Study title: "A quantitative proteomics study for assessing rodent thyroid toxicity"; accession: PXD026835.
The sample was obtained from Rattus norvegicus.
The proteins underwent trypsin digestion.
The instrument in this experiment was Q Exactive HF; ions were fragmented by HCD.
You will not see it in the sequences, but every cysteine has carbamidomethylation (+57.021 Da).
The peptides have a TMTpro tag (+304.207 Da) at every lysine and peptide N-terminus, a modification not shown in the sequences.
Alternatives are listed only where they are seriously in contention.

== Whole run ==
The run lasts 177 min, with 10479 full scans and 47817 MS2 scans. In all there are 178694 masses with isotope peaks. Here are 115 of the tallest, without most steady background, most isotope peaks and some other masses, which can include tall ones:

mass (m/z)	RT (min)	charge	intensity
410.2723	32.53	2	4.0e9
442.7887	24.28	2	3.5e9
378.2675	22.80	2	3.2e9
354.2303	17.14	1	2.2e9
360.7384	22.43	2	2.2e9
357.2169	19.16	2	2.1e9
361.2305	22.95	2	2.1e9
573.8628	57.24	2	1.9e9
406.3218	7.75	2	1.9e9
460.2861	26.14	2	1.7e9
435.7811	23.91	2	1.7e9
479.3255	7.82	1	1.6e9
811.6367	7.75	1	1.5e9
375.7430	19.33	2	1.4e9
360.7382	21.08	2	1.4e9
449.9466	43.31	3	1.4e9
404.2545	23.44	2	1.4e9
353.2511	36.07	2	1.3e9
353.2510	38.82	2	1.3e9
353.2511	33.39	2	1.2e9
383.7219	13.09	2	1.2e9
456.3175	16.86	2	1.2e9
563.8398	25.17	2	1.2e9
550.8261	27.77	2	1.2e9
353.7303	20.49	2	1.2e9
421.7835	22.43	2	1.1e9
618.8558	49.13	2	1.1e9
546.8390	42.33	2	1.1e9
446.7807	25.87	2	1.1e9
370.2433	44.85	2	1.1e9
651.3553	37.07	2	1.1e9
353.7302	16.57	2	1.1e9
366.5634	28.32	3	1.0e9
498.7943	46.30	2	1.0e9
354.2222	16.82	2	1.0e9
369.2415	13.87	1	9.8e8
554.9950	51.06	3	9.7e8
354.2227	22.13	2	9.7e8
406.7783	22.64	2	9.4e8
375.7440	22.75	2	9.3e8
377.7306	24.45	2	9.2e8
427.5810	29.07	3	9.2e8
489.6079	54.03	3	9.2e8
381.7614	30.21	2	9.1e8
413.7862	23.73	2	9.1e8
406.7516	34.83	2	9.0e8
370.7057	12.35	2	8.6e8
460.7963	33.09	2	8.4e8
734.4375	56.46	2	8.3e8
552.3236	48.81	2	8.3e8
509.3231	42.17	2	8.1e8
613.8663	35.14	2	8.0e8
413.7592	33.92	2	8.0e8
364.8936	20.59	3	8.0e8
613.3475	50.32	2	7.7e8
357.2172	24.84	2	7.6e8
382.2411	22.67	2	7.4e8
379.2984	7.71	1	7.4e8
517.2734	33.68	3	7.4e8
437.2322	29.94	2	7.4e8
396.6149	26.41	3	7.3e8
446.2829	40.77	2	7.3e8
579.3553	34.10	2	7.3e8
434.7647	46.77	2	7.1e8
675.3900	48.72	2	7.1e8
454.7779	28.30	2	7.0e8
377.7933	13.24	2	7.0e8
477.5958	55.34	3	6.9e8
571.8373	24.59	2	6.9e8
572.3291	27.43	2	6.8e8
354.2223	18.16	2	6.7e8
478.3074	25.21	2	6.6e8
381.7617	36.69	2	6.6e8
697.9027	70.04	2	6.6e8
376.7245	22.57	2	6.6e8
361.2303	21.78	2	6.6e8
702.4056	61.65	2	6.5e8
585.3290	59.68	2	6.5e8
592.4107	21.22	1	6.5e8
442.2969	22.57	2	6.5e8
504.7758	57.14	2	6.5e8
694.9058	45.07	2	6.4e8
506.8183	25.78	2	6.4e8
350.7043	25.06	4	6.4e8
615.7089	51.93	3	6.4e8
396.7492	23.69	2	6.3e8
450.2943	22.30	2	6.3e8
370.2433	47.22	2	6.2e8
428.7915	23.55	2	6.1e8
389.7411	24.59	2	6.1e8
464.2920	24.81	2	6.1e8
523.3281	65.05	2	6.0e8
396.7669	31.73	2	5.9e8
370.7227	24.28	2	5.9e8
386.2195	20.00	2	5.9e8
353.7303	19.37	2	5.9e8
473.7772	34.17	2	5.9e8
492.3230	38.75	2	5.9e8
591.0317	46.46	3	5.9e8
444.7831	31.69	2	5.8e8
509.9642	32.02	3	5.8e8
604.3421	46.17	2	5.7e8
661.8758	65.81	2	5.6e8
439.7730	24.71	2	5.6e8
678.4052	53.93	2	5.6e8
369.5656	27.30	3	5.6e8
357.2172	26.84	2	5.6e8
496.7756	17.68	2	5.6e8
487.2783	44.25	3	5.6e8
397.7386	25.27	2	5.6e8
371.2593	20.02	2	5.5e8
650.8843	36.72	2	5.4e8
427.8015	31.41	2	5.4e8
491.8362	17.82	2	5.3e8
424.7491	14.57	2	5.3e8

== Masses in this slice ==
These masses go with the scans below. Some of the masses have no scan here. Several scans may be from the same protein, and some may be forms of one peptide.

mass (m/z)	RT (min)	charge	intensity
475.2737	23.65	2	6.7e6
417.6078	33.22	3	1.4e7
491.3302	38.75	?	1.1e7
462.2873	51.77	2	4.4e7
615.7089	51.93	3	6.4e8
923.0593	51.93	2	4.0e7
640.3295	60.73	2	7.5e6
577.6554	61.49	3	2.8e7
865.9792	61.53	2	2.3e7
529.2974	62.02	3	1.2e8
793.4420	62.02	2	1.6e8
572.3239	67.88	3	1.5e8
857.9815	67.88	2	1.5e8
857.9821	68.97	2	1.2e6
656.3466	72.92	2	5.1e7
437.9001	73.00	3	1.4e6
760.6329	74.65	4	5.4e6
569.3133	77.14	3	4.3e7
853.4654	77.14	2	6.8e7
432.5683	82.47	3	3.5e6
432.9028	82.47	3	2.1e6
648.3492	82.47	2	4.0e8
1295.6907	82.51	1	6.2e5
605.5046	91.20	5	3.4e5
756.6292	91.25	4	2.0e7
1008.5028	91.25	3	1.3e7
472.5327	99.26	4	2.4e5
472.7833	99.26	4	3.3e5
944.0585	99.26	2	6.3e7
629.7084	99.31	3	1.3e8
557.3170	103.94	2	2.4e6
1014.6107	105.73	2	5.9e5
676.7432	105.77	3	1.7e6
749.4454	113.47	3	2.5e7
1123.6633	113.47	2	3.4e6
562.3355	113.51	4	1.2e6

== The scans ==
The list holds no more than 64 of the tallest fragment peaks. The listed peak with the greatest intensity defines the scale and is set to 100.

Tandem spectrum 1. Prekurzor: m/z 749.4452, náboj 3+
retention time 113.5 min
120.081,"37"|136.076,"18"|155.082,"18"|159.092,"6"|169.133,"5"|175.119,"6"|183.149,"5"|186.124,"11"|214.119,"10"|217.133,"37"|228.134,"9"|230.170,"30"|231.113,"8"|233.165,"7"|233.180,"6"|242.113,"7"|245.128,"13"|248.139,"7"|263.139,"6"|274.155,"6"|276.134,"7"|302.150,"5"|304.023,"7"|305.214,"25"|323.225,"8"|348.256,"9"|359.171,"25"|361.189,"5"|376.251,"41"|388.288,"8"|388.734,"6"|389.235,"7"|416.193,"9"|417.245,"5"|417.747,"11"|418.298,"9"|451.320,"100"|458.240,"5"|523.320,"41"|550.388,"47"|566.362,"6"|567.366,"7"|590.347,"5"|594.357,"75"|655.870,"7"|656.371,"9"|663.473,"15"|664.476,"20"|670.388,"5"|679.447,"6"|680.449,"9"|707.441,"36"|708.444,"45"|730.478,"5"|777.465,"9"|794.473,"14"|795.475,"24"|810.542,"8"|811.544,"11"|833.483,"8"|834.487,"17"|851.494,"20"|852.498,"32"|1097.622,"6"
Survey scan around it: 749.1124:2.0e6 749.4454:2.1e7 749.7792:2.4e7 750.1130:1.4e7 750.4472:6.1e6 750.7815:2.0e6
Annotation: 451.320 [y1]; 550.388 [y2]; 663.473 [y3]; 810.542 [y4]; 376.251 [b1]; 523.320 [b2]; 594.357 [b3]; 707.441 [b4]; 794.473 [b5]; 851.494 [b6]; 833.483 [b6-18]; 348.256 [a1]; 566.362 [a3]; 679.447 [a4]; 155.082 [GP internal]; 186.124 [NV-28 internal]; 214.119 [NV internal]; 217.133 [PF-28 internal]; 228.134 [VQ internal]; 242.113 [SGP internal]; 245.128 [PF internal]; 248.139 [QF-28 internal]; 276.134 [QF internal]; 302.150 [GPF internal]; 359.171 [PFN internal]; 361.189 [FNV internal]; 416.193 [GPFN internal]; 458.240 [PFNV internal]; 120.081 [immonium F]; 305.214 [cleaved tag]
Best match: AFAISGPFNVQFLVK
Estimated confidence: 99%
Source protein: Carbamoyl-phosphate synthase [ammonia], mitochondrial (Cps1, P07756)

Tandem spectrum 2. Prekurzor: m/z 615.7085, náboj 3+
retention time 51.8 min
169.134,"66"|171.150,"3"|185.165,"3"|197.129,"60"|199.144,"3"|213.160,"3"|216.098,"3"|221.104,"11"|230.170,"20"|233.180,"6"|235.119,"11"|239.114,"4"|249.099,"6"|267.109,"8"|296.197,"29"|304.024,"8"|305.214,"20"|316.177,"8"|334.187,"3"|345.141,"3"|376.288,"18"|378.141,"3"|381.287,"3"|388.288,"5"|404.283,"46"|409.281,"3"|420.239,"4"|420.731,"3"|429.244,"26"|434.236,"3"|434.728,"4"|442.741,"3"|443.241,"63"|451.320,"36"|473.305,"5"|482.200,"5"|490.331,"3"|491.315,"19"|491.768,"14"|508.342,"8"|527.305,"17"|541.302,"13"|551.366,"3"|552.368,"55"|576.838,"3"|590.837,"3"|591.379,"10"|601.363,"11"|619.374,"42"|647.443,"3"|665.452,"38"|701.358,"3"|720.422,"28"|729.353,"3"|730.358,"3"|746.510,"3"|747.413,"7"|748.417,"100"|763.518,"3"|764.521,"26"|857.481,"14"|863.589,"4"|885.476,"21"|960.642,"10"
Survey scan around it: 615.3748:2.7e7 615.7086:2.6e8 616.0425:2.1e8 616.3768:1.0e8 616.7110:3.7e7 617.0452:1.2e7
Annotation: 451.320 [y1]; 552.368 [y2]; 665.452 [y3]; 764.521 [y4]; 863.589 [y5]; 960.642 [y6]; 404.283 [b1]; 491.315 [b2]; 619.374 [b3]; 748.417 [b4]; 885.476 [b5]; 443.241 [b5^2]; 491.768 [b6^2]; 541.302 [b7^2]; 590.837 [b8^2]; 647.443 [y3-18]; 746.510 [y4-18]; 473.305 [b2-18]; 601.363 [b3-18]; 434.236 [b5-18^2]; 434.728 [b5-17^2]; 376.288 [a1]; 591.379 [a3]; 720.422 [a4]; 857.481 [a5]; 169.134 [PV-28 internal]; 171.150 [VV-28 internal]; 185.165 [VL-28 internal]; 197.129 [PV internal]; 199.144 [VV internal]; 213.160 [VL internal]; 216.098 [SQ internal]; 235.119 [HP internal]; 239.114 [EH-28 internal]; 249.099 [EH-18 internal]; 267.109 [EH internal]; 296.197 [PVV internal]; 334.187 [HPV internal]; 345.141 [SQE internal]; 409.281 [PVVL internal]; 482.200 [SQEH internal]; 305.214 [cleaved tag]
Best match: VSQEHPVVLTK
Estimated confidence: 99%
Source protein: Carbamoyl-phosphate synthase [ammonia], mitochondrial (Cps1, P07756)

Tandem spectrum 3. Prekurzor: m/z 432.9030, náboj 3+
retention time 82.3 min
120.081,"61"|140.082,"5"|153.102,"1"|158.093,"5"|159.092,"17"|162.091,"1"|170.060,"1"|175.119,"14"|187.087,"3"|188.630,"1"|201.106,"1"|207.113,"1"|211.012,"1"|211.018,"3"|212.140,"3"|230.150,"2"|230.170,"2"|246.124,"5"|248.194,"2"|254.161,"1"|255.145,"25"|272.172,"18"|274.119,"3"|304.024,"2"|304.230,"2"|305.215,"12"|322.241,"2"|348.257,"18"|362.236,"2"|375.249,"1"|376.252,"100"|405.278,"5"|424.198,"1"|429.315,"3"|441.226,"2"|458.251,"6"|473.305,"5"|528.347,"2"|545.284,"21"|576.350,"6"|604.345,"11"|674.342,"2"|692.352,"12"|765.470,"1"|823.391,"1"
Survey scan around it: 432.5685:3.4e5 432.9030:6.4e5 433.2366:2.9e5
Annotation: 175.119 [y1]; 272.172 [y2]; 458.251 [y3]; 545.284 [y4]; 692.352 [y5]; 823.391 [y6]; 376.252 [b1]; 473.305 [b2]; 604.345 [b3]; 158.093 [y1-17]; 254.161 [y2-18]; 255.145 [y2-17]; 441.226 [y3-17]; 674.342 [y5-18]; 348.257 [a1]; 576.350 [a3]; 246.124 [SW-28 internal]; 274.119 [SW internal]; 120.081 [immonium F]; 159.092 [immonium W]; 305.215 [cleaved tag]
Best match: APMFSWPR at M+1
Estimated confidence: 99%
Source protein: Carbamoyl-phosphate synthase [ammonia], mitochondrial (Cps1, P07756)

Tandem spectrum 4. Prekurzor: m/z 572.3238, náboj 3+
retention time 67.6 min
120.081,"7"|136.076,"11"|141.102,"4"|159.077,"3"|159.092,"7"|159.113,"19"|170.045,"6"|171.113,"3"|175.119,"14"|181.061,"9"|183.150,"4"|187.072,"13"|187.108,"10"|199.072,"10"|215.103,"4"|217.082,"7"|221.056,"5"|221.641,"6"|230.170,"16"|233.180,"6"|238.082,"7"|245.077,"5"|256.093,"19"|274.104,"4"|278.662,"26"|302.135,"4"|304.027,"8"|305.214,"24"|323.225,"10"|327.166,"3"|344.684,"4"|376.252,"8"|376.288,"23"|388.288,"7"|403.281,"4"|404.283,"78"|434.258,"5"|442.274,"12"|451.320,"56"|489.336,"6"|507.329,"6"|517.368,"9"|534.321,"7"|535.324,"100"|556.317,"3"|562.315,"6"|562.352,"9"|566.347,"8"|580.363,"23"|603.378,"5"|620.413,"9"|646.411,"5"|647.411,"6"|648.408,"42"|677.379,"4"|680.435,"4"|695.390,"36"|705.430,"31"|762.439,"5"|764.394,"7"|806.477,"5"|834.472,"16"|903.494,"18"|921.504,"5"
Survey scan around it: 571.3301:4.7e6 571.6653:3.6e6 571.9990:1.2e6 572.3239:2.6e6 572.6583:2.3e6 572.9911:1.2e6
Annotation: 451.320 [y1]; 580.363 [y2]; 695.390 [y3]; 404.283 [b1]; 535.324 [b2]; 648.408 [b3]; 705.430 [b4]; 834.472 [b5]; 921.504 [b6]; 562.352 [y2-18]; 677.379 [y3-18]; 903.494 [b6-18]; 376.288 [a1]; 507.329 [a2]; 620.413 [a3]; 806.477 [a5]; 159.077 [GE-28 internal]; 159.113 [SV-28 internal]; 171.113 [IG internal]; 187.072 [GE internal]; 187.108 [SV internal]; 199.072 [ES-18 internal]; 215.103 [VD internal]; 217.082 [ES internal]; 245.077 [DE internal]; 256.093 [GES-18 internal]; 274.104 [GES internal]; 302.135 [SVD internal]; 305.214 [cleaved tag]
Best match: VMIGESVDEK
Estimated confidence: 99%
Source protein: Carbamoyl-phosphate synthase [ammonia], mitochondrial (Cps1, P07756)

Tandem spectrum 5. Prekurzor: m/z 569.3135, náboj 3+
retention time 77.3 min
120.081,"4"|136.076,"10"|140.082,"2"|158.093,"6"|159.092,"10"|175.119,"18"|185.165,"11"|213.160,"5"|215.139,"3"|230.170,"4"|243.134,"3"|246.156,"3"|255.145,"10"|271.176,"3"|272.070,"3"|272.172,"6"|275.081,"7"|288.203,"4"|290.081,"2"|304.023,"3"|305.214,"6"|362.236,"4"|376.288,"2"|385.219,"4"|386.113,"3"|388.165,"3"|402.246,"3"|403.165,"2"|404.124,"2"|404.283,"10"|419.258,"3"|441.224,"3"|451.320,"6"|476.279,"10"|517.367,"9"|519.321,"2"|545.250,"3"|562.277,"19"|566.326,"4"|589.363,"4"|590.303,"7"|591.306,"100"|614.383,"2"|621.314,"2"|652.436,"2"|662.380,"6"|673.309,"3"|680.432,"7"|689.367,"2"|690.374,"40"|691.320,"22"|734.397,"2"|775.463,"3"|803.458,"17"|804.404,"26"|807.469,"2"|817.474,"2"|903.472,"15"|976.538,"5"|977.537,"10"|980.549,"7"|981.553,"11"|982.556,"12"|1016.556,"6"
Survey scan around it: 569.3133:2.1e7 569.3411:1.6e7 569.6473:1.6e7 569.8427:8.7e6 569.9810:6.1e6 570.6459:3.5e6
Annotation: 175.119 [y1]; 288.203 [y2]; 402.246 [y3]; 562.277 [y4]; 691.320 [y5]; 804.404 [y6]; 903.472 [y7]; 1016.556 [y8]; 362.236 [b1]; 476.279 [b2]; 591.306 [b3]; 690.374 [b4]; 803.458 [b5]; 158.093 [y1-17]; 271.176 [y2-17]; 385.219 [y3-17]; 545.250 [y4-17]; 673.309 [y5-18]; 662.380 [a4]; 775.463 [a5]; 185.165 [VL-28 internal]; 213.160 [VL internal]; 215.139 [IE-28 internal]; 243.134 [IE internal]; 272.070 [EC-18 internal]; 275.081 [CN internal]; 290.081 [EC internal]; 386.113 [ECN-18 internal]; 388.165 [CNL internal]; 403.165 [IEC internal]; 404.124 [ECN internal]; 305.214 [cleaved tag]
Best match: GNDVLVIECNLR
Estimated confidence: 99%
Source protein: Carbamoyl-phosphate synthase [ammonia], mitochondrial (Cps1, P07756)

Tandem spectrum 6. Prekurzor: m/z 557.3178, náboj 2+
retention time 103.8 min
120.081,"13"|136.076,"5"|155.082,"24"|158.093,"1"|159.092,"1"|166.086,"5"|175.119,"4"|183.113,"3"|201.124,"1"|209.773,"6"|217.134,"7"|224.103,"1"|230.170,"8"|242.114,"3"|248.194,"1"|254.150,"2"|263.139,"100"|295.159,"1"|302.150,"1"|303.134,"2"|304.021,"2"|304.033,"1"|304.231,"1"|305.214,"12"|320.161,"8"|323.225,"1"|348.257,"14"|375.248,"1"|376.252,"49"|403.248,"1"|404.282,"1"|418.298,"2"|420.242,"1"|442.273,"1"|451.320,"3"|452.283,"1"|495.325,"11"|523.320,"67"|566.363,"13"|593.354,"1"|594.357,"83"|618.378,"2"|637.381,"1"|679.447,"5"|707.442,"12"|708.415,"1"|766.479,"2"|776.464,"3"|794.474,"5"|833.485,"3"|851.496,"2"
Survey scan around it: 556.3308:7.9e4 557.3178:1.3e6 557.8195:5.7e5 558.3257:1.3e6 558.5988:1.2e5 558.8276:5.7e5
Against scan 1, the neutral mass is about 1132.69 Da lighter. Shared peaks include scan 1's b1, b2, b3, b4, b5 and b6.
Annotation: 166.086 [y1]; 263.139 [y2]; 320.161 [y3]; 376.252 [b1]; 523.320 [b2]; 594.357 [b3]; 707.442 [b4]; 794.474 [b5]; 851.496 [b6]; 302.150 [y3-18]; 776.464 [b5-18]; 833.485 [b6-18]; 348.257 [a1]; 495.325 [a2]; 566.363 [a3]; 679.447 [a4]; 766.479 [a5]; 155.082 [GP internal]; 183.113 [IS-18 internal]; 201.124 [IS internal]; 224.103 [SGP-18 internal]; 242.114 [SGP internal]; 120.081 [immonium F]; 305.214 [cleaved tag]
Best match: AFAISGPF
Estimated confidence: 99%
Source protein: Carbamoyl-phosphate synthase [ammonia], mitochondrial (Cps1, P07756)

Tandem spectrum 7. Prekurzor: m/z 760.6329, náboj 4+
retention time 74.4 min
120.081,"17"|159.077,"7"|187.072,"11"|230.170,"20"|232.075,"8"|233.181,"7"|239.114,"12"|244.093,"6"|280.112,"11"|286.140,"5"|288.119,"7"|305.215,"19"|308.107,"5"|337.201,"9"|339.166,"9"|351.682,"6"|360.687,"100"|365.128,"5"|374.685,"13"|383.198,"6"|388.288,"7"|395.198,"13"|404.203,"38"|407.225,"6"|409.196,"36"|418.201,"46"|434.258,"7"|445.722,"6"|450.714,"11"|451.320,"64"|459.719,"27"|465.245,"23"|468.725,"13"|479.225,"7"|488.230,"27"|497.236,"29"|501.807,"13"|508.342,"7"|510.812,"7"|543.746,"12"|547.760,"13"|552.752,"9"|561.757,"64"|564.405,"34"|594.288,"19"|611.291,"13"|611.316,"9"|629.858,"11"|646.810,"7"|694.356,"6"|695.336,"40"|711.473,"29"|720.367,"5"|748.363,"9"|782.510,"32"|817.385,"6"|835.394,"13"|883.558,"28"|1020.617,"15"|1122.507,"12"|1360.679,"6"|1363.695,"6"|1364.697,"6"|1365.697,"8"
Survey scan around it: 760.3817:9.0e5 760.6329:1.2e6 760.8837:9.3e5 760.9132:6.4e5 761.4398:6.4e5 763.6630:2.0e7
Annotation: 451.320 [y1]; 564.405 [y2]; 711.473 [y3]; 782.510 [y4]; 883.558 [y5]; 1020.617 [y6]; 510.812 [y6^2]; 465.245 [b1]; 594.288 [b2]; 501.807 [y6-18^2]; 748.363 [b4-64]; 835.394 [b5-64]; 1122.507 [b8-64]; 244.093 [GEG internal]; 286.140 [GEV internal]; 288.119 [TGE internal]; 365.128 [CFG internal]; 120.081 [immonium F]; 305.215 [cleaved tag]
Best match: CEM[+15.9949]ASTGEVACFGEGIHTAFLK
Estimated confidence: 90%
Source protein: Carbamoyl-phosphate synthase [ammonia], mitochondrial (Cps1, P07756)

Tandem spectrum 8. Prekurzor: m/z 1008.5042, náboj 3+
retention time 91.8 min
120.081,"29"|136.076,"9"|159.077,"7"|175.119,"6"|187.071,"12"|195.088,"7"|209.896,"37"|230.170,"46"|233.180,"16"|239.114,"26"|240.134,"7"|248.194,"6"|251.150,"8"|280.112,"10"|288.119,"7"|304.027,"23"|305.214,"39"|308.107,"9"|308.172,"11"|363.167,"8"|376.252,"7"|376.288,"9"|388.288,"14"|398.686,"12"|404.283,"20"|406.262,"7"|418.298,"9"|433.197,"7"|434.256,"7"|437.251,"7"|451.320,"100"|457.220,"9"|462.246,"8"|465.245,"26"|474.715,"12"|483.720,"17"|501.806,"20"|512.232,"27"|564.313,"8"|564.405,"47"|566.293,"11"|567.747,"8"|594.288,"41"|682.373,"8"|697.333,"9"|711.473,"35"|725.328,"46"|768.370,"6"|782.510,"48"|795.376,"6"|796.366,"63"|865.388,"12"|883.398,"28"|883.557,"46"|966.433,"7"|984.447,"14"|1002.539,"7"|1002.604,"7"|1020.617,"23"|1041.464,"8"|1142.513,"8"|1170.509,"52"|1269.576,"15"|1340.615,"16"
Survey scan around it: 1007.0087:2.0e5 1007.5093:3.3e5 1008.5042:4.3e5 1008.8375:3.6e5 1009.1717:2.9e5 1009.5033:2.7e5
Compared with scan 7, this peptide measures about 16.01 Da lighter. The peaks in common include scan 7's b1, b2, y1, y2, y3, y4, y5 and y6.
Annotation: 451.320 [y1]; 564.405 [y2]; 711.473 [y3]; 782.510 [y4]; 883.557 [y5]; 1020.617 [y6]; 465.245 [b1]; 594.288 [b2]; 725.328 [b3]; 796.366 [b4]; 883.398 [b5]; 984.447 [b6]; 1041.464 [b7]; 1170.509 [b8]; 1269.576 [b9]; 1340.615 [b10]; 1002.604 [y6-18]; 501.806 [y6-18^2]; 865.388 [b5-18]; 966.433 [b6-18]; 437.251 [a1]; 566.293 [a2]; 697.333 [a3]; 768.370 [a4]; 1142.513 [a8]; 159.077 [AS internal]; 187.071 [GE internal]; 239.114 [HT internal]; 251.150 [IH internal]; 280.112 [CF-28 internal]; 288.119 [TGE internal]; 308.107 [CF internal]; 308.172 [GIH internal]; 457.220 [HTAF internal]; 120.081 [immonium F]; 305.214 [cleaved tag]
Best match: CEMASTGEVACFGEGIHTAFLK
Estimated confidence: 99%
Source protein: Carbamoyl-phosphate synthase [ammonia], mitochondrial (Cps1, P07756)

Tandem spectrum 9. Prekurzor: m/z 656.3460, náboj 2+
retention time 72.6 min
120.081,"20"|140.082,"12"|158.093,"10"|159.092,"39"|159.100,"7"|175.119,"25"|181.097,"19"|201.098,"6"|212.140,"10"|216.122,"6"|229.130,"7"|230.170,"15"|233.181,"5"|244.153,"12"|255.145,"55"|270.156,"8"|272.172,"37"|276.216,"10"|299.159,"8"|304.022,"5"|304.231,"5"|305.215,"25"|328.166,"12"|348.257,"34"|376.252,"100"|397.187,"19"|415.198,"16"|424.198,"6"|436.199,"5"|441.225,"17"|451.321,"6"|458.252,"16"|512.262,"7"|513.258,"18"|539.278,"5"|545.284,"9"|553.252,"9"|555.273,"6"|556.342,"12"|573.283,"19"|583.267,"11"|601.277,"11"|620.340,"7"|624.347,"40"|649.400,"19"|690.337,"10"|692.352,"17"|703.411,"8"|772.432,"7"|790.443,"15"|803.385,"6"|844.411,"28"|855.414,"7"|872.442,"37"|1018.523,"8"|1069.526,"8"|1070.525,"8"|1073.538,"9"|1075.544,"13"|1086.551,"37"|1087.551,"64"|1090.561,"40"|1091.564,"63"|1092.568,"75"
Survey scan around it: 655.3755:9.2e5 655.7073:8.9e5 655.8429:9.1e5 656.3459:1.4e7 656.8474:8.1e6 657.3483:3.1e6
Annotation: 175.119 [y1]; 272.172 [y2]; 458.252 [y3]; 545.284 [y4]; 692.352 [y5]; 376.252 [b1]; 620.340 [b3]; 158.093 [y1-17]; 255.145 [y2-17]; 441.225 [y3-17]; 872.442 [y7-64]; 556.342 [b3-64]; 703.411 [b4-64]; 790.443 [b5-64]; 348.257 [a1]; 624.347 [precursor-64^2]; 120.081 [immonium F]; 159.092 [immonium W]; 305.215 [cleaved tag]
Best match: APM[+15.9949]FSWPR
Estimated confidence: 99%
Source protein: Carbamoyl-phosphate synthase [ammonia], mitochondrial (Cps1, P07756)

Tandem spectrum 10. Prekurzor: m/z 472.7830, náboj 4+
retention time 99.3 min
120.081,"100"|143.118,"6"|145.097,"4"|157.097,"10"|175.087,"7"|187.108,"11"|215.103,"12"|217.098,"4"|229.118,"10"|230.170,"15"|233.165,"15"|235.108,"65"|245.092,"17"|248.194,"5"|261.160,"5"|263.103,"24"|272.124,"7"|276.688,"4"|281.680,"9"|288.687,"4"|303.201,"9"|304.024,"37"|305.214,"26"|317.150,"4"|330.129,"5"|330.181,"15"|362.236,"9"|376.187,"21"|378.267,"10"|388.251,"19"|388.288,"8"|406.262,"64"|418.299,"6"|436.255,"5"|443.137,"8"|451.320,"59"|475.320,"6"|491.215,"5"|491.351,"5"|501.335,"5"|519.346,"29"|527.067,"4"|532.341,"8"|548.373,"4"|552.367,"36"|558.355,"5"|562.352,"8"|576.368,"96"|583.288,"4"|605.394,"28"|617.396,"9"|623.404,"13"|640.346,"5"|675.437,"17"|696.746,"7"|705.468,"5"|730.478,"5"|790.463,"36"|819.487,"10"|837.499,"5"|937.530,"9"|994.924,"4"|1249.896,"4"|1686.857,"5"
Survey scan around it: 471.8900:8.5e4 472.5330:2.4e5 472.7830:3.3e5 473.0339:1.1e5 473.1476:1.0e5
Annotation: 451.320 [y1]; 552.367 [y2]; 276.688 [y2^2]; 623.404 [y3]; 837.499 [y5]; 406.262 [b1]; 519.346 [b2]; 576.368 [b3]; 675.437 [b4]; 790.463 [b5]; 937.530 [b6]; 605.394 [y3-18]; 303.201 [y3-18^2]; 819.487 [y5-18]; 501.335 [b2-18]; 558.355 [b3-18]; 378.267 [a1]; 491.351 [a2]; 548.373 [a3]; 157.097 [GV internal]; 187.108 [VD-28 internal]; 215.103 [VD internal]; 229.118 [ID internal]; 233.165 [FI-28 internal]; 235.108 [DF-28 internal]; 261.160 [FI internal]; 263.103 [DF internal]; 272.124 [GVD internal]; 376.187 [DFI internal]; 491.215 [DFID internal]; 120.081 [immonium F]; 305.214 [cleaved tag]
Best match: TLGVDFIDVATK at M+1
Estimated confidence: 99%
Source protein: Carbamoyl-phosphate synthase [ammonia], mitochondrial (Cps1, P07756)

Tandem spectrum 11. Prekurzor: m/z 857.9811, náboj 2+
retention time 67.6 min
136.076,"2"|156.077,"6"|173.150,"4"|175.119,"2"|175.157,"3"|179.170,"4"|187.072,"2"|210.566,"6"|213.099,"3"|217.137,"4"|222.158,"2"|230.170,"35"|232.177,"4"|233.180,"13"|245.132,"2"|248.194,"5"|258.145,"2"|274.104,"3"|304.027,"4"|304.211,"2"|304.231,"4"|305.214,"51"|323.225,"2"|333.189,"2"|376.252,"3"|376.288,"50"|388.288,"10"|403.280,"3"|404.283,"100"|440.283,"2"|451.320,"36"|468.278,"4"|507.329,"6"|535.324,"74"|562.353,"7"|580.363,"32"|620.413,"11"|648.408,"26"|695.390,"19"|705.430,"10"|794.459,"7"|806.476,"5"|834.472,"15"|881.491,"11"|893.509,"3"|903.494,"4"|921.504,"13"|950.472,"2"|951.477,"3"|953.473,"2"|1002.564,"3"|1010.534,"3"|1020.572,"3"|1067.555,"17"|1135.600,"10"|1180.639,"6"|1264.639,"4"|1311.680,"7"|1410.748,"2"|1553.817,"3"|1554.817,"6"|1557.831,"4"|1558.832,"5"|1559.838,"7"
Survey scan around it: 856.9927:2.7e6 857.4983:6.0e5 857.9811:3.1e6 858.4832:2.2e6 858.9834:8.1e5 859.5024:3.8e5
Same neutral mass as scan 4, in a different charge state and at about the same time. Recurring here: scan 4's b2, b3, b4, b5, b6, y1, y2 and y3.
Annotation: 451.320 [y1]; 580.363 [y2]; 695.390 [y3]; 794.459 [y4]; 881.491 [y5]; 1010.534 [y6]; 1067.555 [y7]; 1180.639 [y8]; 1311.680 [y9]; 404.283 [b1]; 535.324 [b2]; 648.408 [b3]; 705.430 [b4]; 834.472 [b5]; 921.504 [b6]; 1020.572 [b7]; 1135.600 [b8]; 1264.639 [b9]; 562.353 [y2-18]; 903.494 [b6-18]; 1002.564 [b7-18]; 376.288 [a1]; 507.329 [a2]; 620.413 [a3]; 806.476 [a5]; 893.509 [a6]; 187.072 [GE internal]; 217.137 [MI-28 internal]; 245.132 [MI internal]; 274.104 [GES internal]; 305.214 [cleaved tag]
Best match: VMIGESVDEK
Estimated confidence: 99%
Source protein: Carbamoyl-phosphate synthase [ammonia], mitochondrial (Cps1, P07756)

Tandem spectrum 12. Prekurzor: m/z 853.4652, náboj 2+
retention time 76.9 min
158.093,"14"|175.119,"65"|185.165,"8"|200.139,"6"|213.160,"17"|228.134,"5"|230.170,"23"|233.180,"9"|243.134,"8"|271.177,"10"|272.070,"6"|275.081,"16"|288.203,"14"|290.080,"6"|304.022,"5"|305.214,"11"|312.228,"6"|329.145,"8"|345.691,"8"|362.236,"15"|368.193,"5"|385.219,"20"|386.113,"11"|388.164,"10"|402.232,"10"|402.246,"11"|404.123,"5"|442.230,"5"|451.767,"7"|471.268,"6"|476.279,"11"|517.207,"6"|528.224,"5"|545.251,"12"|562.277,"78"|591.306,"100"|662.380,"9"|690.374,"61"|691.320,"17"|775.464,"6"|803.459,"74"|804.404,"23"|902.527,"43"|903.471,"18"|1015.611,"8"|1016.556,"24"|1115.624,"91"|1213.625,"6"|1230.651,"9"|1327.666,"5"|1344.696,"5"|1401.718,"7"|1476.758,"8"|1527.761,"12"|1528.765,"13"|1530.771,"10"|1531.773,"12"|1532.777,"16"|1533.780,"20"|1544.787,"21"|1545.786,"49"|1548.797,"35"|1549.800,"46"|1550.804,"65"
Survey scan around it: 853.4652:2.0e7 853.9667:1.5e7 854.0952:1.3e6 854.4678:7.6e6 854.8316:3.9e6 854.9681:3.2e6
The same neutral mass as scan 5, at another charge and at about the same time. The peaks in common include that scan's y1, y2, y3, y4, y5, y6, y7 and y8.
Annotation: 175.119 [y1]; 288.203 [y2]; 402.246 [y3]; 562.277 [y4]; 691.320 [y5]; 804.404 [y6]; 903.471 [y7]; 1016.556 [y8]; 1115.624 [y9]; 1230.651 [y10]; 1344.696 [y11]; 362.236 [b1]; 476.279 [b2]; 591.306 [b3]; 690.374 [b4]; 803.459 [b5]; 902.527 [b6]; 1015.611 [b7]; 158.093 [y1-17]; 271.177 [y2-17]; 385.219 [y3-17]; 545.251 [y4-17]; 1213.625 [y10-17]; 1327.666 [y11-17]; 662.380 [a4]; 775.464 [a5]; 185.165 [VL-28 internal]; 200.139 [NL-28 internal]; 213.160 [VL internal]; 228.134 [NL internal]; 243.134 [IE internal]; 272.070 [EC-18 internal]; 275.081 [CN internal]; 290.080 [EC internal]; 312.228 [VLV internal]; 329.145 [NDV internal]; 386.113 [ECN-18 internal]; 388.164 [CNL internal]; 404.123 [ECN internal]; 442.230 [NDVL internal]; 517.207 [IECN internal]; 305.214 [cleaved tag]
Best match: GNDVLVIECNLR
Estimated confidence: 99%
Source protein: Carbamoyl-phosphate synthase [ammonia], mitochondrial (Cps1, P07756)

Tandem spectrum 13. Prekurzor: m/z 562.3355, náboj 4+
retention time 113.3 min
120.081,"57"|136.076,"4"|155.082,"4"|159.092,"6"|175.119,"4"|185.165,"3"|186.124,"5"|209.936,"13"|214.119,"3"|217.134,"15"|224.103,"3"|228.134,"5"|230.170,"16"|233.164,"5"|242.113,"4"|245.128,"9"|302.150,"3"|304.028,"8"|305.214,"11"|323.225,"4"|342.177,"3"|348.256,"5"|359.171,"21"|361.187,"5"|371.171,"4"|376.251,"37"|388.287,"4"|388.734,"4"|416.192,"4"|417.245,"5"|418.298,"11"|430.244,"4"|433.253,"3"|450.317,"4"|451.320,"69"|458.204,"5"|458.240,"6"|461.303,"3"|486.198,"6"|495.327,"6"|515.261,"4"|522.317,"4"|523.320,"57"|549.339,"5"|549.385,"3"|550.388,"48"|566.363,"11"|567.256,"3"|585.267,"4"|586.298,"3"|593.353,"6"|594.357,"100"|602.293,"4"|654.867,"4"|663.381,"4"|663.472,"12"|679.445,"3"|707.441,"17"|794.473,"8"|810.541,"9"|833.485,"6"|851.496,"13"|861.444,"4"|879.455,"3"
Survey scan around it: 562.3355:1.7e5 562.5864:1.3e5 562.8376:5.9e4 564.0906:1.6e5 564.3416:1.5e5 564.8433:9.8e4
Same neutral mass as scan 1, at another charge and at about the same time. Recurring here: scan 1's b3, b4, b5, b6, y1, y2, y3 and y4.
Annotation: 451.320 [y1]; 550.388 [y2]; 663.472 [y3]; 810.541 [y4]; 376.251 [b1]; 523.320 [b2]; 594.357 [b3]; 707.441 [b4]; 794.473 [b5]; 851.496 [b6]; 833.485 [b6-18]; 348.256 [a1]; 495.327 [a2]; 566.363 [a3]; 679.445 [a4]; 155.082 [GP internal]; 186.124 [NV-28 internal]; 214.119 [NV internal]; 217.134 [PF-28 internal]; 224.103 [SGP-18 internal]; 228.134 [VQ internal]; 242.113 [SGP internal]; 245.128 [PF internal]; 302.150 [GPF internal]; 342.177 [NVQ internal]; 359.171 [PFN internal]; 361.187 [FNV internal]; 416.192 [GPFN internal]; 458.240 [PFNV internal]; 586.298 [PFNVQ internal]; 120.081 [immonium F]; 305.214 [cleaved tag]
Best match: AFAISGPFNVQFLVK
Estimated confidence: 99%
Source protein: Carbamoyl-phosphate synthase [ammonia], mitochondrial (Cps1, P07756)

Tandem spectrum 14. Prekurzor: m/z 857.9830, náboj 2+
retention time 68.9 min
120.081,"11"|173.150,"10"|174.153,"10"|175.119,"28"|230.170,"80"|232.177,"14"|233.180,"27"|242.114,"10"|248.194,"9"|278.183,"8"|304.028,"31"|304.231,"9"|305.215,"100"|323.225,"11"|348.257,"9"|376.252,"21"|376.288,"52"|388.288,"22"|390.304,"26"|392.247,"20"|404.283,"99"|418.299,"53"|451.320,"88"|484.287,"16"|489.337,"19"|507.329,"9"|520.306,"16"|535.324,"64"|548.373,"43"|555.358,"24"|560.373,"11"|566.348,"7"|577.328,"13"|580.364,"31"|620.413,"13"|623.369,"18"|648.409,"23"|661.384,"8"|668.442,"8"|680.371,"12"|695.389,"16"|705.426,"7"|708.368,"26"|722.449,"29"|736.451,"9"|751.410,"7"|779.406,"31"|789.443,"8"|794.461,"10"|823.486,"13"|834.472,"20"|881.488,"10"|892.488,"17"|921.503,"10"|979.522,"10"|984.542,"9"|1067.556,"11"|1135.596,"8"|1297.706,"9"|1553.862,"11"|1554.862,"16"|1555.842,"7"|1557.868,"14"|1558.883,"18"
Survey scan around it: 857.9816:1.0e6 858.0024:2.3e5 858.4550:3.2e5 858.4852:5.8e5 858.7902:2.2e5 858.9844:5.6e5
The same neutral mass as scan 4, at another charge. Shared peaks include that scan's b2, b3, b4, b5, b6, y1, y2 and y3.
Annotation: 451.320 [y1]; 580.364 [y2]; 695.389 [y3]; 794.461 [y4]; 881.488 [y5]; 1067.556 [y7]; 404.283 [b1]; 535.324 [b2]; 648.409 [b3]; 705.426 [b4]; 834.472 [b5]; 921.503 [b6]; 1135.596 [b8]; 376.288 [a1]; 507.329 [a2]; 620.413 [a3]; 305.215 [cleaved tag]
Best match: VMIGESVDEK
Estimated confidence: 99%
Source protein: Carbamoyl-phosphate synthase [ammonia], mitochondrial (Cps1, P07756)

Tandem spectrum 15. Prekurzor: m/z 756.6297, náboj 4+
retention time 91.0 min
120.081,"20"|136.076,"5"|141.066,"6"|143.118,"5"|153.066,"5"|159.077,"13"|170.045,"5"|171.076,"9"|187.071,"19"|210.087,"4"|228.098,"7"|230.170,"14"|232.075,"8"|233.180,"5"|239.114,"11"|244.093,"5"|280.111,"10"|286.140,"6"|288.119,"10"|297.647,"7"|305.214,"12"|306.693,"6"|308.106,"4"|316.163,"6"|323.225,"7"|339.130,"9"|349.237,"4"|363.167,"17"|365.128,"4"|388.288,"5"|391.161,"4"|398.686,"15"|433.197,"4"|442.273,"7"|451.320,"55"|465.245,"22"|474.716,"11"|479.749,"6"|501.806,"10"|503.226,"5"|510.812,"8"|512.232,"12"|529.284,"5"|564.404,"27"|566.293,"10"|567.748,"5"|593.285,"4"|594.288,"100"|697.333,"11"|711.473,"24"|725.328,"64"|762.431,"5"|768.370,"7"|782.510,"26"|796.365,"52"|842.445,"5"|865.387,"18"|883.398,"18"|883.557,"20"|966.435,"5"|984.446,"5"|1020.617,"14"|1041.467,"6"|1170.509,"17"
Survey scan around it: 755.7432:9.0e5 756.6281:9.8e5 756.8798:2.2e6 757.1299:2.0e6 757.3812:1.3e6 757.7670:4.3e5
The same neutral mass as scan 8, in a different charge state. Recurring here: scan 8's b7, b8, y1, y2, y3, y4, y5 and y6.
Annotation: 451.320 [y1]; 564.404 [y2]; 711.473 [y3]; 782.510 [y4]; 883.557 [y5]; 1020.617 [y6]; 510.812 [y6^2]; 762.431 [y11^2]; 842.445 [y12^2]; 465.245 [b1]; 594.288 [b2]; 725.328 [b3]; 796.365 [b4]; 883.398 [b5]; 984.446 [b6]; 1041.467 [b7]; 1170.509 [b8]; 501.806 [y6-18^2]; 865.387 [b5-18]; 966.435 [b6-18]; 566.293 [a2]; 697.333 [a3]; 768.370 [a4]; 141.066 [AS-18 internal]; 159.077 [AS internal]; 187.071 [GE internal]; 232.075 [AC internal]; 239.114 [HT internal]; 244.093 [GEG internal]; 280.111 [CF-28 internal]; 286.140 [GEV internal]; 288.119 [TGE internal]; 308.106 [CF internal]; 365.128 [CFG internal]; 391.161 [FGEG internal]; 120.081 [immonium F]; 305.214 [cleaved tag]
Best match: CEMASTGEVACFGEGIHTAFLK
Estimated confidence: 99%
Source protein: Carbamoyl-phosphate synthase [ammonia], mitochondrial (Cps1, P07756)

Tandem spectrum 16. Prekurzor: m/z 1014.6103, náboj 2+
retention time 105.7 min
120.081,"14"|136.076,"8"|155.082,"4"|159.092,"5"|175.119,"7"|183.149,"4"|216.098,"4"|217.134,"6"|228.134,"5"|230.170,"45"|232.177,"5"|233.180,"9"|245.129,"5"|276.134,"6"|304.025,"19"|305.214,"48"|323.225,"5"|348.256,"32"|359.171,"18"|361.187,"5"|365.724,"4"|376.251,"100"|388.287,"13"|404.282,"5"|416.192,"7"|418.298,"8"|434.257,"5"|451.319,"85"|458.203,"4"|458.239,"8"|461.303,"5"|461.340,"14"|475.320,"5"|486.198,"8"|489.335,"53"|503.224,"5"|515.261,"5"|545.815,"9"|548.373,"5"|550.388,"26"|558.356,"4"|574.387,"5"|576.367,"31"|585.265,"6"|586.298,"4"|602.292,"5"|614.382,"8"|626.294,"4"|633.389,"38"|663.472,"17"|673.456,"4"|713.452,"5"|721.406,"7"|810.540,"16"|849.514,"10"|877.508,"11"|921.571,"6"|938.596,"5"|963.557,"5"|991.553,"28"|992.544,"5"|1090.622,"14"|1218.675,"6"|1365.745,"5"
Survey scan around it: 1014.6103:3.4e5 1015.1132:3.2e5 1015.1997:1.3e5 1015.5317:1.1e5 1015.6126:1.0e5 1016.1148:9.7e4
Against scan 13, this peptide measures about 218.11 Da lighter. Recurring here: that scan's b1, y1, y2, y3 and y4. Moved by the same mass: scan 13's b4 to 489.335 (b2 here), b5 to 576.367 (b3 here), b6 to 633.389 (b4 here).
Annotation: 451.319 [y1]; 550.388 [y2]; 663.472 [y3]; 810.540 [y4]; 938.596 [y5]; 376.251 [b1]; 489.335 [b2]; 576.367 [b3]; 633.389 [b4]; 877.508 [b6]; 991.553 [b7]; 1090.622 [b8]; 1218.675 [b9]; 1365.745 [b10]; 921.571 [y5-17]; 558.356 [b3-18]; 348.256 [a1]; 461.340 [a2]; 548.373 [a3]; 849.514 [a6]; 963.557 [a7]; 155.082 [GP internal]; 217.134 [PF-28 internal]; 228.134 [VQ internal]; 245.129 [PF internal]; 276.134 [QF internal]; 359.171 [PFN internal]; 361.187 [FNV internal]; 416.192 [GPFN internal]; 458.239 [PFNV internal]; 586.298 [PFNVQ internal]; 120.081 [immonium F]; 305.214 [cleaved tag]
Best match: AISGPFNVQFLVK
Estimated confidence: 99%
Source protein: Carbamoyl-phosphate synthase [ammonia], mitochondrial (Cps1, P07756)

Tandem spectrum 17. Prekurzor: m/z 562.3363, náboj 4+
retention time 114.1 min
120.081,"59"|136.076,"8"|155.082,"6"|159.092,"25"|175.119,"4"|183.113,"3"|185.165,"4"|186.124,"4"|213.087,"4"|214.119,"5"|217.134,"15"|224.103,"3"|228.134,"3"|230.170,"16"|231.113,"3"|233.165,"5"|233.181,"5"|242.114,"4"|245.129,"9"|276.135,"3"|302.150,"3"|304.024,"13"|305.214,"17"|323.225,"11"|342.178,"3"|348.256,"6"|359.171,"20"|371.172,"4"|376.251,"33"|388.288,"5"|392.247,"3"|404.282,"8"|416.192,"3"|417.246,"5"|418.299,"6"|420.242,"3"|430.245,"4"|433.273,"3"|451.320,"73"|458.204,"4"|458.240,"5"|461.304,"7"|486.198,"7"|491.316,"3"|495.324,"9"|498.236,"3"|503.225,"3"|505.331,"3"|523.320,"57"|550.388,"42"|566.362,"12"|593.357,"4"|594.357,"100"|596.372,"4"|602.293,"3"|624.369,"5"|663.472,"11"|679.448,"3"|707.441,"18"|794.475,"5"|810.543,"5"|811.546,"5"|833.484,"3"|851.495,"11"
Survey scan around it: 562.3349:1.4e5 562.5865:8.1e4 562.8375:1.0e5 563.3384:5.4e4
Same neutral mass as scan 1, in a different charge state. The peaks in common include scan 1's b3, b4, b5, b6, y1, y2, y3 and y4.
Annotation: 451.320 [y1]; 550.388 [y2]; 663.472 [y3]; 810.543 [y4]; 376.251 [b1]; 523.320 [b2]; 594.357 [b3]; 707.441 [b4]; 794.475 [b5]; 851.495 [b6]; 833.484 [b6-18]; 348.256 [a1]; 495.324 [a2]; 566.362 [a3]; 679.448 [a4]; 155.082 [GP internal]; 186.124 [NV-28 internal]; 214.119 [NV internal]; 217.134 [PF-28 internal]; 224.103 [SGP-18 internal]; 228.134 [VQ internal]; 242.114 [SGP internal]; 245.129 [PF internal]; 276.135 [QF internal]; 302.150 [GPF internal]; 342.178 [NVQ internal]; 359.171 [PFN internal]; 416.192 [GPFN internal]; 458.240 [PFNV internal]; 120.081 [immonium F]; 305.214 [cleaved tag]; 811.546 [y4 iso1]
Best match: AFAISGPFNVQFLVK
Estimated confidence: 99%
Source protein: Carbamoyl-phosphate synthase [ammonia], mitochondrial (Cps1, P07756)

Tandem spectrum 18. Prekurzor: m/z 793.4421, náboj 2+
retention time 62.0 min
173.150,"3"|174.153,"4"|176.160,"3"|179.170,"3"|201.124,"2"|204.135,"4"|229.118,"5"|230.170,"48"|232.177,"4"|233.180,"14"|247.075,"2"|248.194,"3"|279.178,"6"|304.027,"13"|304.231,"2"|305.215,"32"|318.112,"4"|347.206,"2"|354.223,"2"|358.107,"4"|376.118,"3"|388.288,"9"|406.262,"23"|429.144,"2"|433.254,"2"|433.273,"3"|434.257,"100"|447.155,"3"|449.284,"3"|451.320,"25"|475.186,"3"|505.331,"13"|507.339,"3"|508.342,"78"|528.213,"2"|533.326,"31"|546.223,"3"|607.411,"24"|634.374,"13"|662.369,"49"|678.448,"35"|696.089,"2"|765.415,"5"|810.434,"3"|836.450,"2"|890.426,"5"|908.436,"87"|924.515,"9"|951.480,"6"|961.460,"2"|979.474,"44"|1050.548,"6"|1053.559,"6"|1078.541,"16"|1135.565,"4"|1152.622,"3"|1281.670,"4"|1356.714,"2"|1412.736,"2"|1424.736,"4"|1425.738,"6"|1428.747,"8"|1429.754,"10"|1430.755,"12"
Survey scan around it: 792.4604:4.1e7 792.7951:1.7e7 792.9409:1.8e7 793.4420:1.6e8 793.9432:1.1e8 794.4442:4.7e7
Annotation: 451.320 [y1]; 508.342 [y2]; 607.411 [y3]; 678.448 [y4]; 924.515 [y6]; 1053.559 [y7]; 1152.622 [y8]; 434.257 [b1]; 533.326 [b2]; 662.369 [b3]; 908.436 [b5]; 979.474 [b6]; 1078.541 [b7]; 1135.565 [b8]; 890.426 [b5-18]; 961.460 [b6-18]; 406.262 [a1]; 505.331 [a2]; 634.374 [a3]; 951.480 [a6]; 1050.548 [a7]; 201.124 [VE-28 internal]; 229.118 [VE internal]; 247.075 [MD internal]; 318.112 [MDA internal]; 358.107 [EMD-18 internal]; 376.118 [EMD internal]; 447.155 [EMDA internal]; 475.186 [VEMD internal]; 305.215 [cleaved tag]
Best match: EVEMDAVGK
Estimated confidence: 99%
Source protein: Carbamoyl-phosphate synthase [ammonia], mitochondrial (Cps1, P07756)

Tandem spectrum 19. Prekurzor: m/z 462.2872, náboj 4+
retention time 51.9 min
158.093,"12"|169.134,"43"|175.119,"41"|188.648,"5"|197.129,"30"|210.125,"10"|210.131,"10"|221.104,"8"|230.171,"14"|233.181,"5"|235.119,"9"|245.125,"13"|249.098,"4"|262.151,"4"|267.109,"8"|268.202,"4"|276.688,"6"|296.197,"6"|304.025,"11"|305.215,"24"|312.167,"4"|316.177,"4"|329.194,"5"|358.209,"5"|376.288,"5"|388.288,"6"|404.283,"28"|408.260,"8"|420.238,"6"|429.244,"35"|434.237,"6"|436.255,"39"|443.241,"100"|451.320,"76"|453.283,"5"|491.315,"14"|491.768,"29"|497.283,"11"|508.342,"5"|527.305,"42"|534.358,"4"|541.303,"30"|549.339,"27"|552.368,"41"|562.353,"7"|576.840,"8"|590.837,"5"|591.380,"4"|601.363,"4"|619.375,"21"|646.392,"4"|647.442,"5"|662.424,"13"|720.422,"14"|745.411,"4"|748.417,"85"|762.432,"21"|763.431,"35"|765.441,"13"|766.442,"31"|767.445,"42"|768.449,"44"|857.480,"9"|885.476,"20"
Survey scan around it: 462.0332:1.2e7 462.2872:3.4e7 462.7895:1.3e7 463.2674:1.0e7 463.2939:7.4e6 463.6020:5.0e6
Annotation: 451.320 [y1]; 552.368 [y2]; 276.688 [y2^2]; 404.283 [b1]; 491.315 [b2]; 619.375 [b3]; 748.417 [b4]; 885.476 [b5]; 443.241 [b5^2]; 491.768 [b6^2]; 541.303 [b7^2]; 590.837 [b8^2]; 534.358 [y2-18]; 647.442 [y3-18]; 601.363 [b3-18]; 434.237 [b5-18^2]; 376.288 [a1]; 591.380 [a3]; 720.422 [a4]; 857.480 [a5]; 169.134 [PV-28 internal]; 197.129 [PV internal]; 235.119 [HP internal]; 249.098 [EH-18 internal]; 267.109 [EH internal]; 296.197 [PVV internal]; 305.215 [cleaved tag]
Best match: VSQEHPVVLTK at M+1
Estimated confidence: 90%
Source protein: Carbamoyl-phosphate synthase [ammonia], mitochondrial (Cps1, P07756)

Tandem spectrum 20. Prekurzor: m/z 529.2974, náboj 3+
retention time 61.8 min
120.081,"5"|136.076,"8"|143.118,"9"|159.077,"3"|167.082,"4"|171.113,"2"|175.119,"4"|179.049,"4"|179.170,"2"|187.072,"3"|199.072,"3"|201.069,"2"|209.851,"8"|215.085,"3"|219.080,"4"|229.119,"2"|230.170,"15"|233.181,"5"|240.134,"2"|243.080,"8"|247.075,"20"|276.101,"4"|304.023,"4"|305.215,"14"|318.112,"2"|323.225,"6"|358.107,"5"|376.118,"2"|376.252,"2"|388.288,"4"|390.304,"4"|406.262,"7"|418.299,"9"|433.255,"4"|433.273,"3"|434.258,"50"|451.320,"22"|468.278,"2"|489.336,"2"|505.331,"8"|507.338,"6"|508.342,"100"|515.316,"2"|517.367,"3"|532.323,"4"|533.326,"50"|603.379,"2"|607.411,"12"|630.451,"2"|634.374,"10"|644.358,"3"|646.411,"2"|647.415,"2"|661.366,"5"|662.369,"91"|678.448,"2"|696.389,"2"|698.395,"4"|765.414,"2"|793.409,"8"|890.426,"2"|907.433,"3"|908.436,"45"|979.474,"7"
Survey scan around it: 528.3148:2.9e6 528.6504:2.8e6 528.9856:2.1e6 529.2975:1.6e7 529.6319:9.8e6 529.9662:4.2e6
The same neutral mass as scan 18, at another charge and at about the same time. The peaks in common include scan 18's b2, b3, b5, b6, y1, y2, y3 and y4.
Annotation: 451.320 [y1]; 508.342 [y2]; 607.411 [y3]; 678.448 [y4]; 434.258 [b1]; 533.326 [b2]; 662.369 [b3]; 793.409 [b4]; 908.436 [b5]; 979.474 [b6]; 515.316 [b2-18]; 644.358 [b3-18]; 890.426 [b5-18]; 406.262 [a1]; 505.331 [a2]; 634.374 [a3]; 765.414 [a4]; 143.118 [AV-28 internal]; 159.077 [DA-28 internal]; 171.113 [AV internal]; 187.072 [DA internal]; 219.080 [MD-28 internal]; 229.119 [VE internal]; 247.075 [MD internal]; 318.112 [MDA internal]; 358.107 [EMD-18 internal]; 376.118 [EMD internal]; 305.215 [cleaved tag]
Best match: EVEMDAVGK
Estimated confidence: 99%
Source protein: Carbamoyl-phosphate synthase [ammonia], mitochondrial (Cps1, P07756)

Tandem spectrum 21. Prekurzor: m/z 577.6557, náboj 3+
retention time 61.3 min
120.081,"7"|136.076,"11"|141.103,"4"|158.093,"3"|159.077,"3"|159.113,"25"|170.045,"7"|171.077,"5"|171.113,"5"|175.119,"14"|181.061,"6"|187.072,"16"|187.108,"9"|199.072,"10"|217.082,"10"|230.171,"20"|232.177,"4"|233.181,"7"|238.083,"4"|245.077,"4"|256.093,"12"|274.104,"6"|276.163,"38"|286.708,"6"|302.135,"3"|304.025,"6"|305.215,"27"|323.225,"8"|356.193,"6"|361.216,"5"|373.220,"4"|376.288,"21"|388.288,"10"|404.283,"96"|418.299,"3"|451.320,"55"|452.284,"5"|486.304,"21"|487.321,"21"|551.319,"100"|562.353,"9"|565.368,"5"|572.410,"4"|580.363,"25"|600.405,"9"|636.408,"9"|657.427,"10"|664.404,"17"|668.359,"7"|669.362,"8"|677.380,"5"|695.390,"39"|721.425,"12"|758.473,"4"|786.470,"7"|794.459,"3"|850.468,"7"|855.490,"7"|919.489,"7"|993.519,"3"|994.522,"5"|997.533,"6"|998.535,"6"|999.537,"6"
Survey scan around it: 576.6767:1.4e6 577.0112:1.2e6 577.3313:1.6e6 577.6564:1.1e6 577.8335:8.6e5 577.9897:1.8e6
Against scan 14, the neutral mass is about 15.99 Da heavier. Recurring here: scan 14's b1, y1, y2, y3 and y4. Moved by the same mass: that scan's b2 to 551.319, b3 to 664.404, b4 to 721.425, b5 to 850.468.
Annotation: 451.320 [y1]; 580.363 [y2]; 695.390 [y3]; 794.459 [y4]; 404.283 [b1]; 551.319 [b2]; 664.404 [b3]; 721.425 [b4]; 850.468 [b5]; 562.353 [y2-18]; 677.380 [y3-18]; 487.321 [b2-64]; 600.405 [b3-64]; 657.427 [b4-64]; 786.470 [b5-64]; 919.489 [b6-18]; 376.288 [a1]; 636.408 [a3]; 159.077 [GE-28 internal]; 159.113 [SV-28 internal]; 171.113 [IG internal]; 187.072 [GE internal]; 187.108 [SV internal]; 199.072 [ES-18 internal]; 217.082 [ES internal]; 245.077 [DE internal]; 256.093 [GES-18 internal]; 274.104 [GES internal]; 302.135 [SVD internal]; 305.215 [cleaved tag]
Best match: VM[+15.9949]IGESVDEK
Estimated confidence: 99%
Source protein: Carbamoyl-phosphate synthase [ammonia], mitochondrial (Cps1, P07756)

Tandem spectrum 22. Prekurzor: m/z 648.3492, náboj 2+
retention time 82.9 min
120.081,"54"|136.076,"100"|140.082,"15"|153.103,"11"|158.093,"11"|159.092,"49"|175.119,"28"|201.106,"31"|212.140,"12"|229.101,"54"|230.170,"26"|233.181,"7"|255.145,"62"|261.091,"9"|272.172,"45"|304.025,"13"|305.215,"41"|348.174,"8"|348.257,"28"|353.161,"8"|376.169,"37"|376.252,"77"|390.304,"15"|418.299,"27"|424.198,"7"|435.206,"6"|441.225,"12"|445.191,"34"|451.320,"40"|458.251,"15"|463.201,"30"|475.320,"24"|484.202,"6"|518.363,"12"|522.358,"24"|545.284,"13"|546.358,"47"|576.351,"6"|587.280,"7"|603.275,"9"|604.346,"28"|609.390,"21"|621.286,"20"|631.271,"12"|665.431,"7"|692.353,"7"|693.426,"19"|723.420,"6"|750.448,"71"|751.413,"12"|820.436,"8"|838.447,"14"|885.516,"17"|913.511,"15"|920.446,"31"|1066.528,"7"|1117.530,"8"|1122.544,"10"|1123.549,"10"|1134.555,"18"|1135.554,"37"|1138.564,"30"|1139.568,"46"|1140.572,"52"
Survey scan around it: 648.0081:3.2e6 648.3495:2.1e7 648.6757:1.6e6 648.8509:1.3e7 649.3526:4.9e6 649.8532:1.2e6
Against scan 9, this peptide measures about 15.99 Da lighter. Recurring here: scan 9's b1, y1, y2, y3, y4 and y5. Moved by the same mass: scan 9's b3 to 604.346.
Annotation: 175.119 [y1]; 272.172 [y2]; 458.251 [y3]; 545.284 [y4]; 692.353 [y5]; 920.446 [y7]; 376.252 [b1]; 604.346 [b3]; 751.413 [b4]; 838.447 [b5]; 158.093 [y1-17]; 255.145 [y2-17]; 441.225 [y3-17]; 820.436 [b5-18]; 348.257 [a1]; 576.351 [a3]; 723.420 [a4]; 376.169 [PMF internal]; 463.201 [PMFS internal]; 120.081 [immonium F]; 159.092 [immonium W]; 305.215 [cleaved tag]
Best match: APMFSWPR
Estimated confidence: 99%
Source protein: Carbamoyl-phosphate synthase [ammonia], mitochondrial (Cps1, P07756)

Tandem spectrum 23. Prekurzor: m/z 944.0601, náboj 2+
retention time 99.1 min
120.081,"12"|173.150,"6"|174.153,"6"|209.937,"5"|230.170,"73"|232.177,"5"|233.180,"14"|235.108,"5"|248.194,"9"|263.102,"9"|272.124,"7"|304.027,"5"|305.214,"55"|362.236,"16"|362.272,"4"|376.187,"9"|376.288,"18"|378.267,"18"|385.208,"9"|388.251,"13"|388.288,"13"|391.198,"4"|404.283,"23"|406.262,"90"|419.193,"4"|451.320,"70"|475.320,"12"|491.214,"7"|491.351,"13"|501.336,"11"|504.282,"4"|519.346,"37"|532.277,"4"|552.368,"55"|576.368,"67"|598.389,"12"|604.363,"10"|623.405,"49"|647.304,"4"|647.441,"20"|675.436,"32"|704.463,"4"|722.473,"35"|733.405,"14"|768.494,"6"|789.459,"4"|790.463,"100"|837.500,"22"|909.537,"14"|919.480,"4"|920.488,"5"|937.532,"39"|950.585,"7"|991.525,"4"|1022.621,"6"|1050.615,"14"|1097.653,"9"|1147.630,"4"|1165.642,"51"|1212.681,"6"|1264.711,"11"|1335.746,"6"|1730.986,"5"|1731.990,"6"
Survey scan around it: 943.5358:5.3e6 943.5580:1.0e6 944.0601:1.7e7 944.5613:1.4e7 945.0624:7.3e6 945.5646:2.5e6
Annotation: 451.320 [y1]; 552.368 [y2]; 623.405 [y3]; 722.473 [y4]; 837.500 [y5]; 950.585 [y6]; 1097.653 [y7]; 1212.681 [y8]; 406.262 [b1]; 519.346 [b2]; 576.368 [b3]; 675.436 [b4]; 790.463 [b5]; 937.532 [b6]; 1050.615 [b7]; 1165.642 [b8]; 1264.711 [b9]; 1335.746 [b10]; 704.463 [y4-18]; 501.336 [b2-18]; 1147.630 [b8-18]; 378.267 [a1]; 491.351 [a2]; 647.441 [a4]; 909.537 [a6]; 1022.621 [a7]; 235.108 [DF-28 internal]; 263.102 [DF internal]; 272.124 [GVD internal]; 376.187 [DFI internal]; 385.208 [LGVD internal]; 419.193 [GVDF internal]; 491.214 [DFID internal]; 120.081 [immonium F]; 305.214 [cleaved tag]
Best match: TLGVDFIDVATK
Estimated confidence: 99%
Source protein: Carbamoyl-phosphate synthase [ammonia], mitochondrial (Cps1, P07756)
Looks chimeric with: VAEEWAQGIFK, charge 2, m/z 943.54; its peaks: 475.320 [b2]; 598.389 [y2]; 604.363 [b3]; 733.405 [b4]; 768.494 [y4]; 919.480 [b5]

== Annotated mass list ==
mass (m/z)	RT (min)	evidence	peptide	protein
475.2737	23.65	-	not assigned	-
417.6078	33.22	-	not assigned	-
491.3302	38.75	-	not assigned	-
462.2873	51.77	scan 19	VSQEHPVVLTK at M+1	Cps1
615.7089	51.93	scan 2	VSQEHPVVLTK	Cps1
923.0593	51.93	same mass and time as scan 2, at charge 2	VSQEHPVVLTK	Cps1
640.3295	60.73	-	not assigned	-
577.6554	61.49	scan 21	VM[+15.9949]IGESVDEK	Cps1
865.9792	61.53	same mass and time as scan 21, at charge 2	VM[+15.9949]IGESVDEK	Cps1
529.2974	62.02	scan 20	EVEMDAVGK	Cps1
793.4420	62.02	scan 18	EVEMDAVGK	Cps1
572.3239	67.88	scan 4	VMIGESVDEK	Cps1
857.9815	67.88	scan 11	VMIGESVDEK	Cps1
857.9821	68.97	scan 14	VMIGESVDEK	Cps1
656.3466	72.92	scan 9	APM[+15.9949]FSWPR	Cps1
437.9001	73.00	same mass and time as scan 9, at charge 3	APM[+15.9949]FSWPR	Cps1
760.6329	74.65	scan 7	CEM[+15.9949]ASTGEVACFGEGIHTAFLK	Cps1
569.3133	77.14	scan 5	GNDVLVIECNLR	Cps1
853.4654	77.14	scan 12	GNDVLVIECNLR	Cps1
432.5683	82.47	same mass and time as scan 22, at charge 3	APMFSWPR	Cps1
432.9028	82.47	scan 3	APMFSWPR at M+1	Cps1
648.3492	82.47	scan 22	APMFSWPR	Cps1
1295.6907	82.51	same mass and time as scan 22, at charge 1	APMFSWPR	Cps1
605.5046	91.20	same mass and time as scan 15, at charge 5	CEMASTGEVACFGEGIHTAFLK	Cps1
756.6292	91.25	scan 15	CEMASTGEVACFGEGIHTAFLK	Cps1
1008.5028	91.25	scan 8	CEMASTGEVACFGEGIHTAFLK	Cps1
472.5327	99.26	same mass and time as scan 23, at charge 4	TLGVDFIDVATK	Cps1
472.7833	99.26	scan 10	TLGVDFIDVATK at M+1	Cps1
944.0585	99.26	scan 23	TLGVDFIDVATK	Cps1
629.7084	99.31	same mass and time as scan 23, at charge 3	TLGVDFIDVATK	Cps1
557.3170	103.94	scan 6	AFAISGPF	Cps1
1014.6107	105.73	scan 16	AISGPFNVQFLVK	Cps1
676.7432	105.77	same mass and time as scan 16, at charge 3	AISGPFNVQFLVK	Cps1
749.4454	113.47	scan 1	AFAISGPFNVQFLVK	Cps1
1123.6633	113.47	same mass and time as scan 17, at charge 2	AFAISGPFNVQFLVK	Cps1
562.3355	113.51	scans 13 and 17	AFAISGPFNVQFLVK	Cps1

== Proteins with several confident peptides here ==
- Scans 1, 2, 3, 4, 5, 6, 7, 8, 9, 10, 11, 12, 13, 14, 15, 16, 17, 18, 19, 20, 21, 22 and 23: 10 peptides of Carbamoyl-phosphate synthase [ammonia], mitochondrial (Cps1, P07756). These scans cover residues 1158-1168, 1175-1183, 1233-1259, 1270-1291, 1310-1317 and 1327-1348 of its 1500 residues.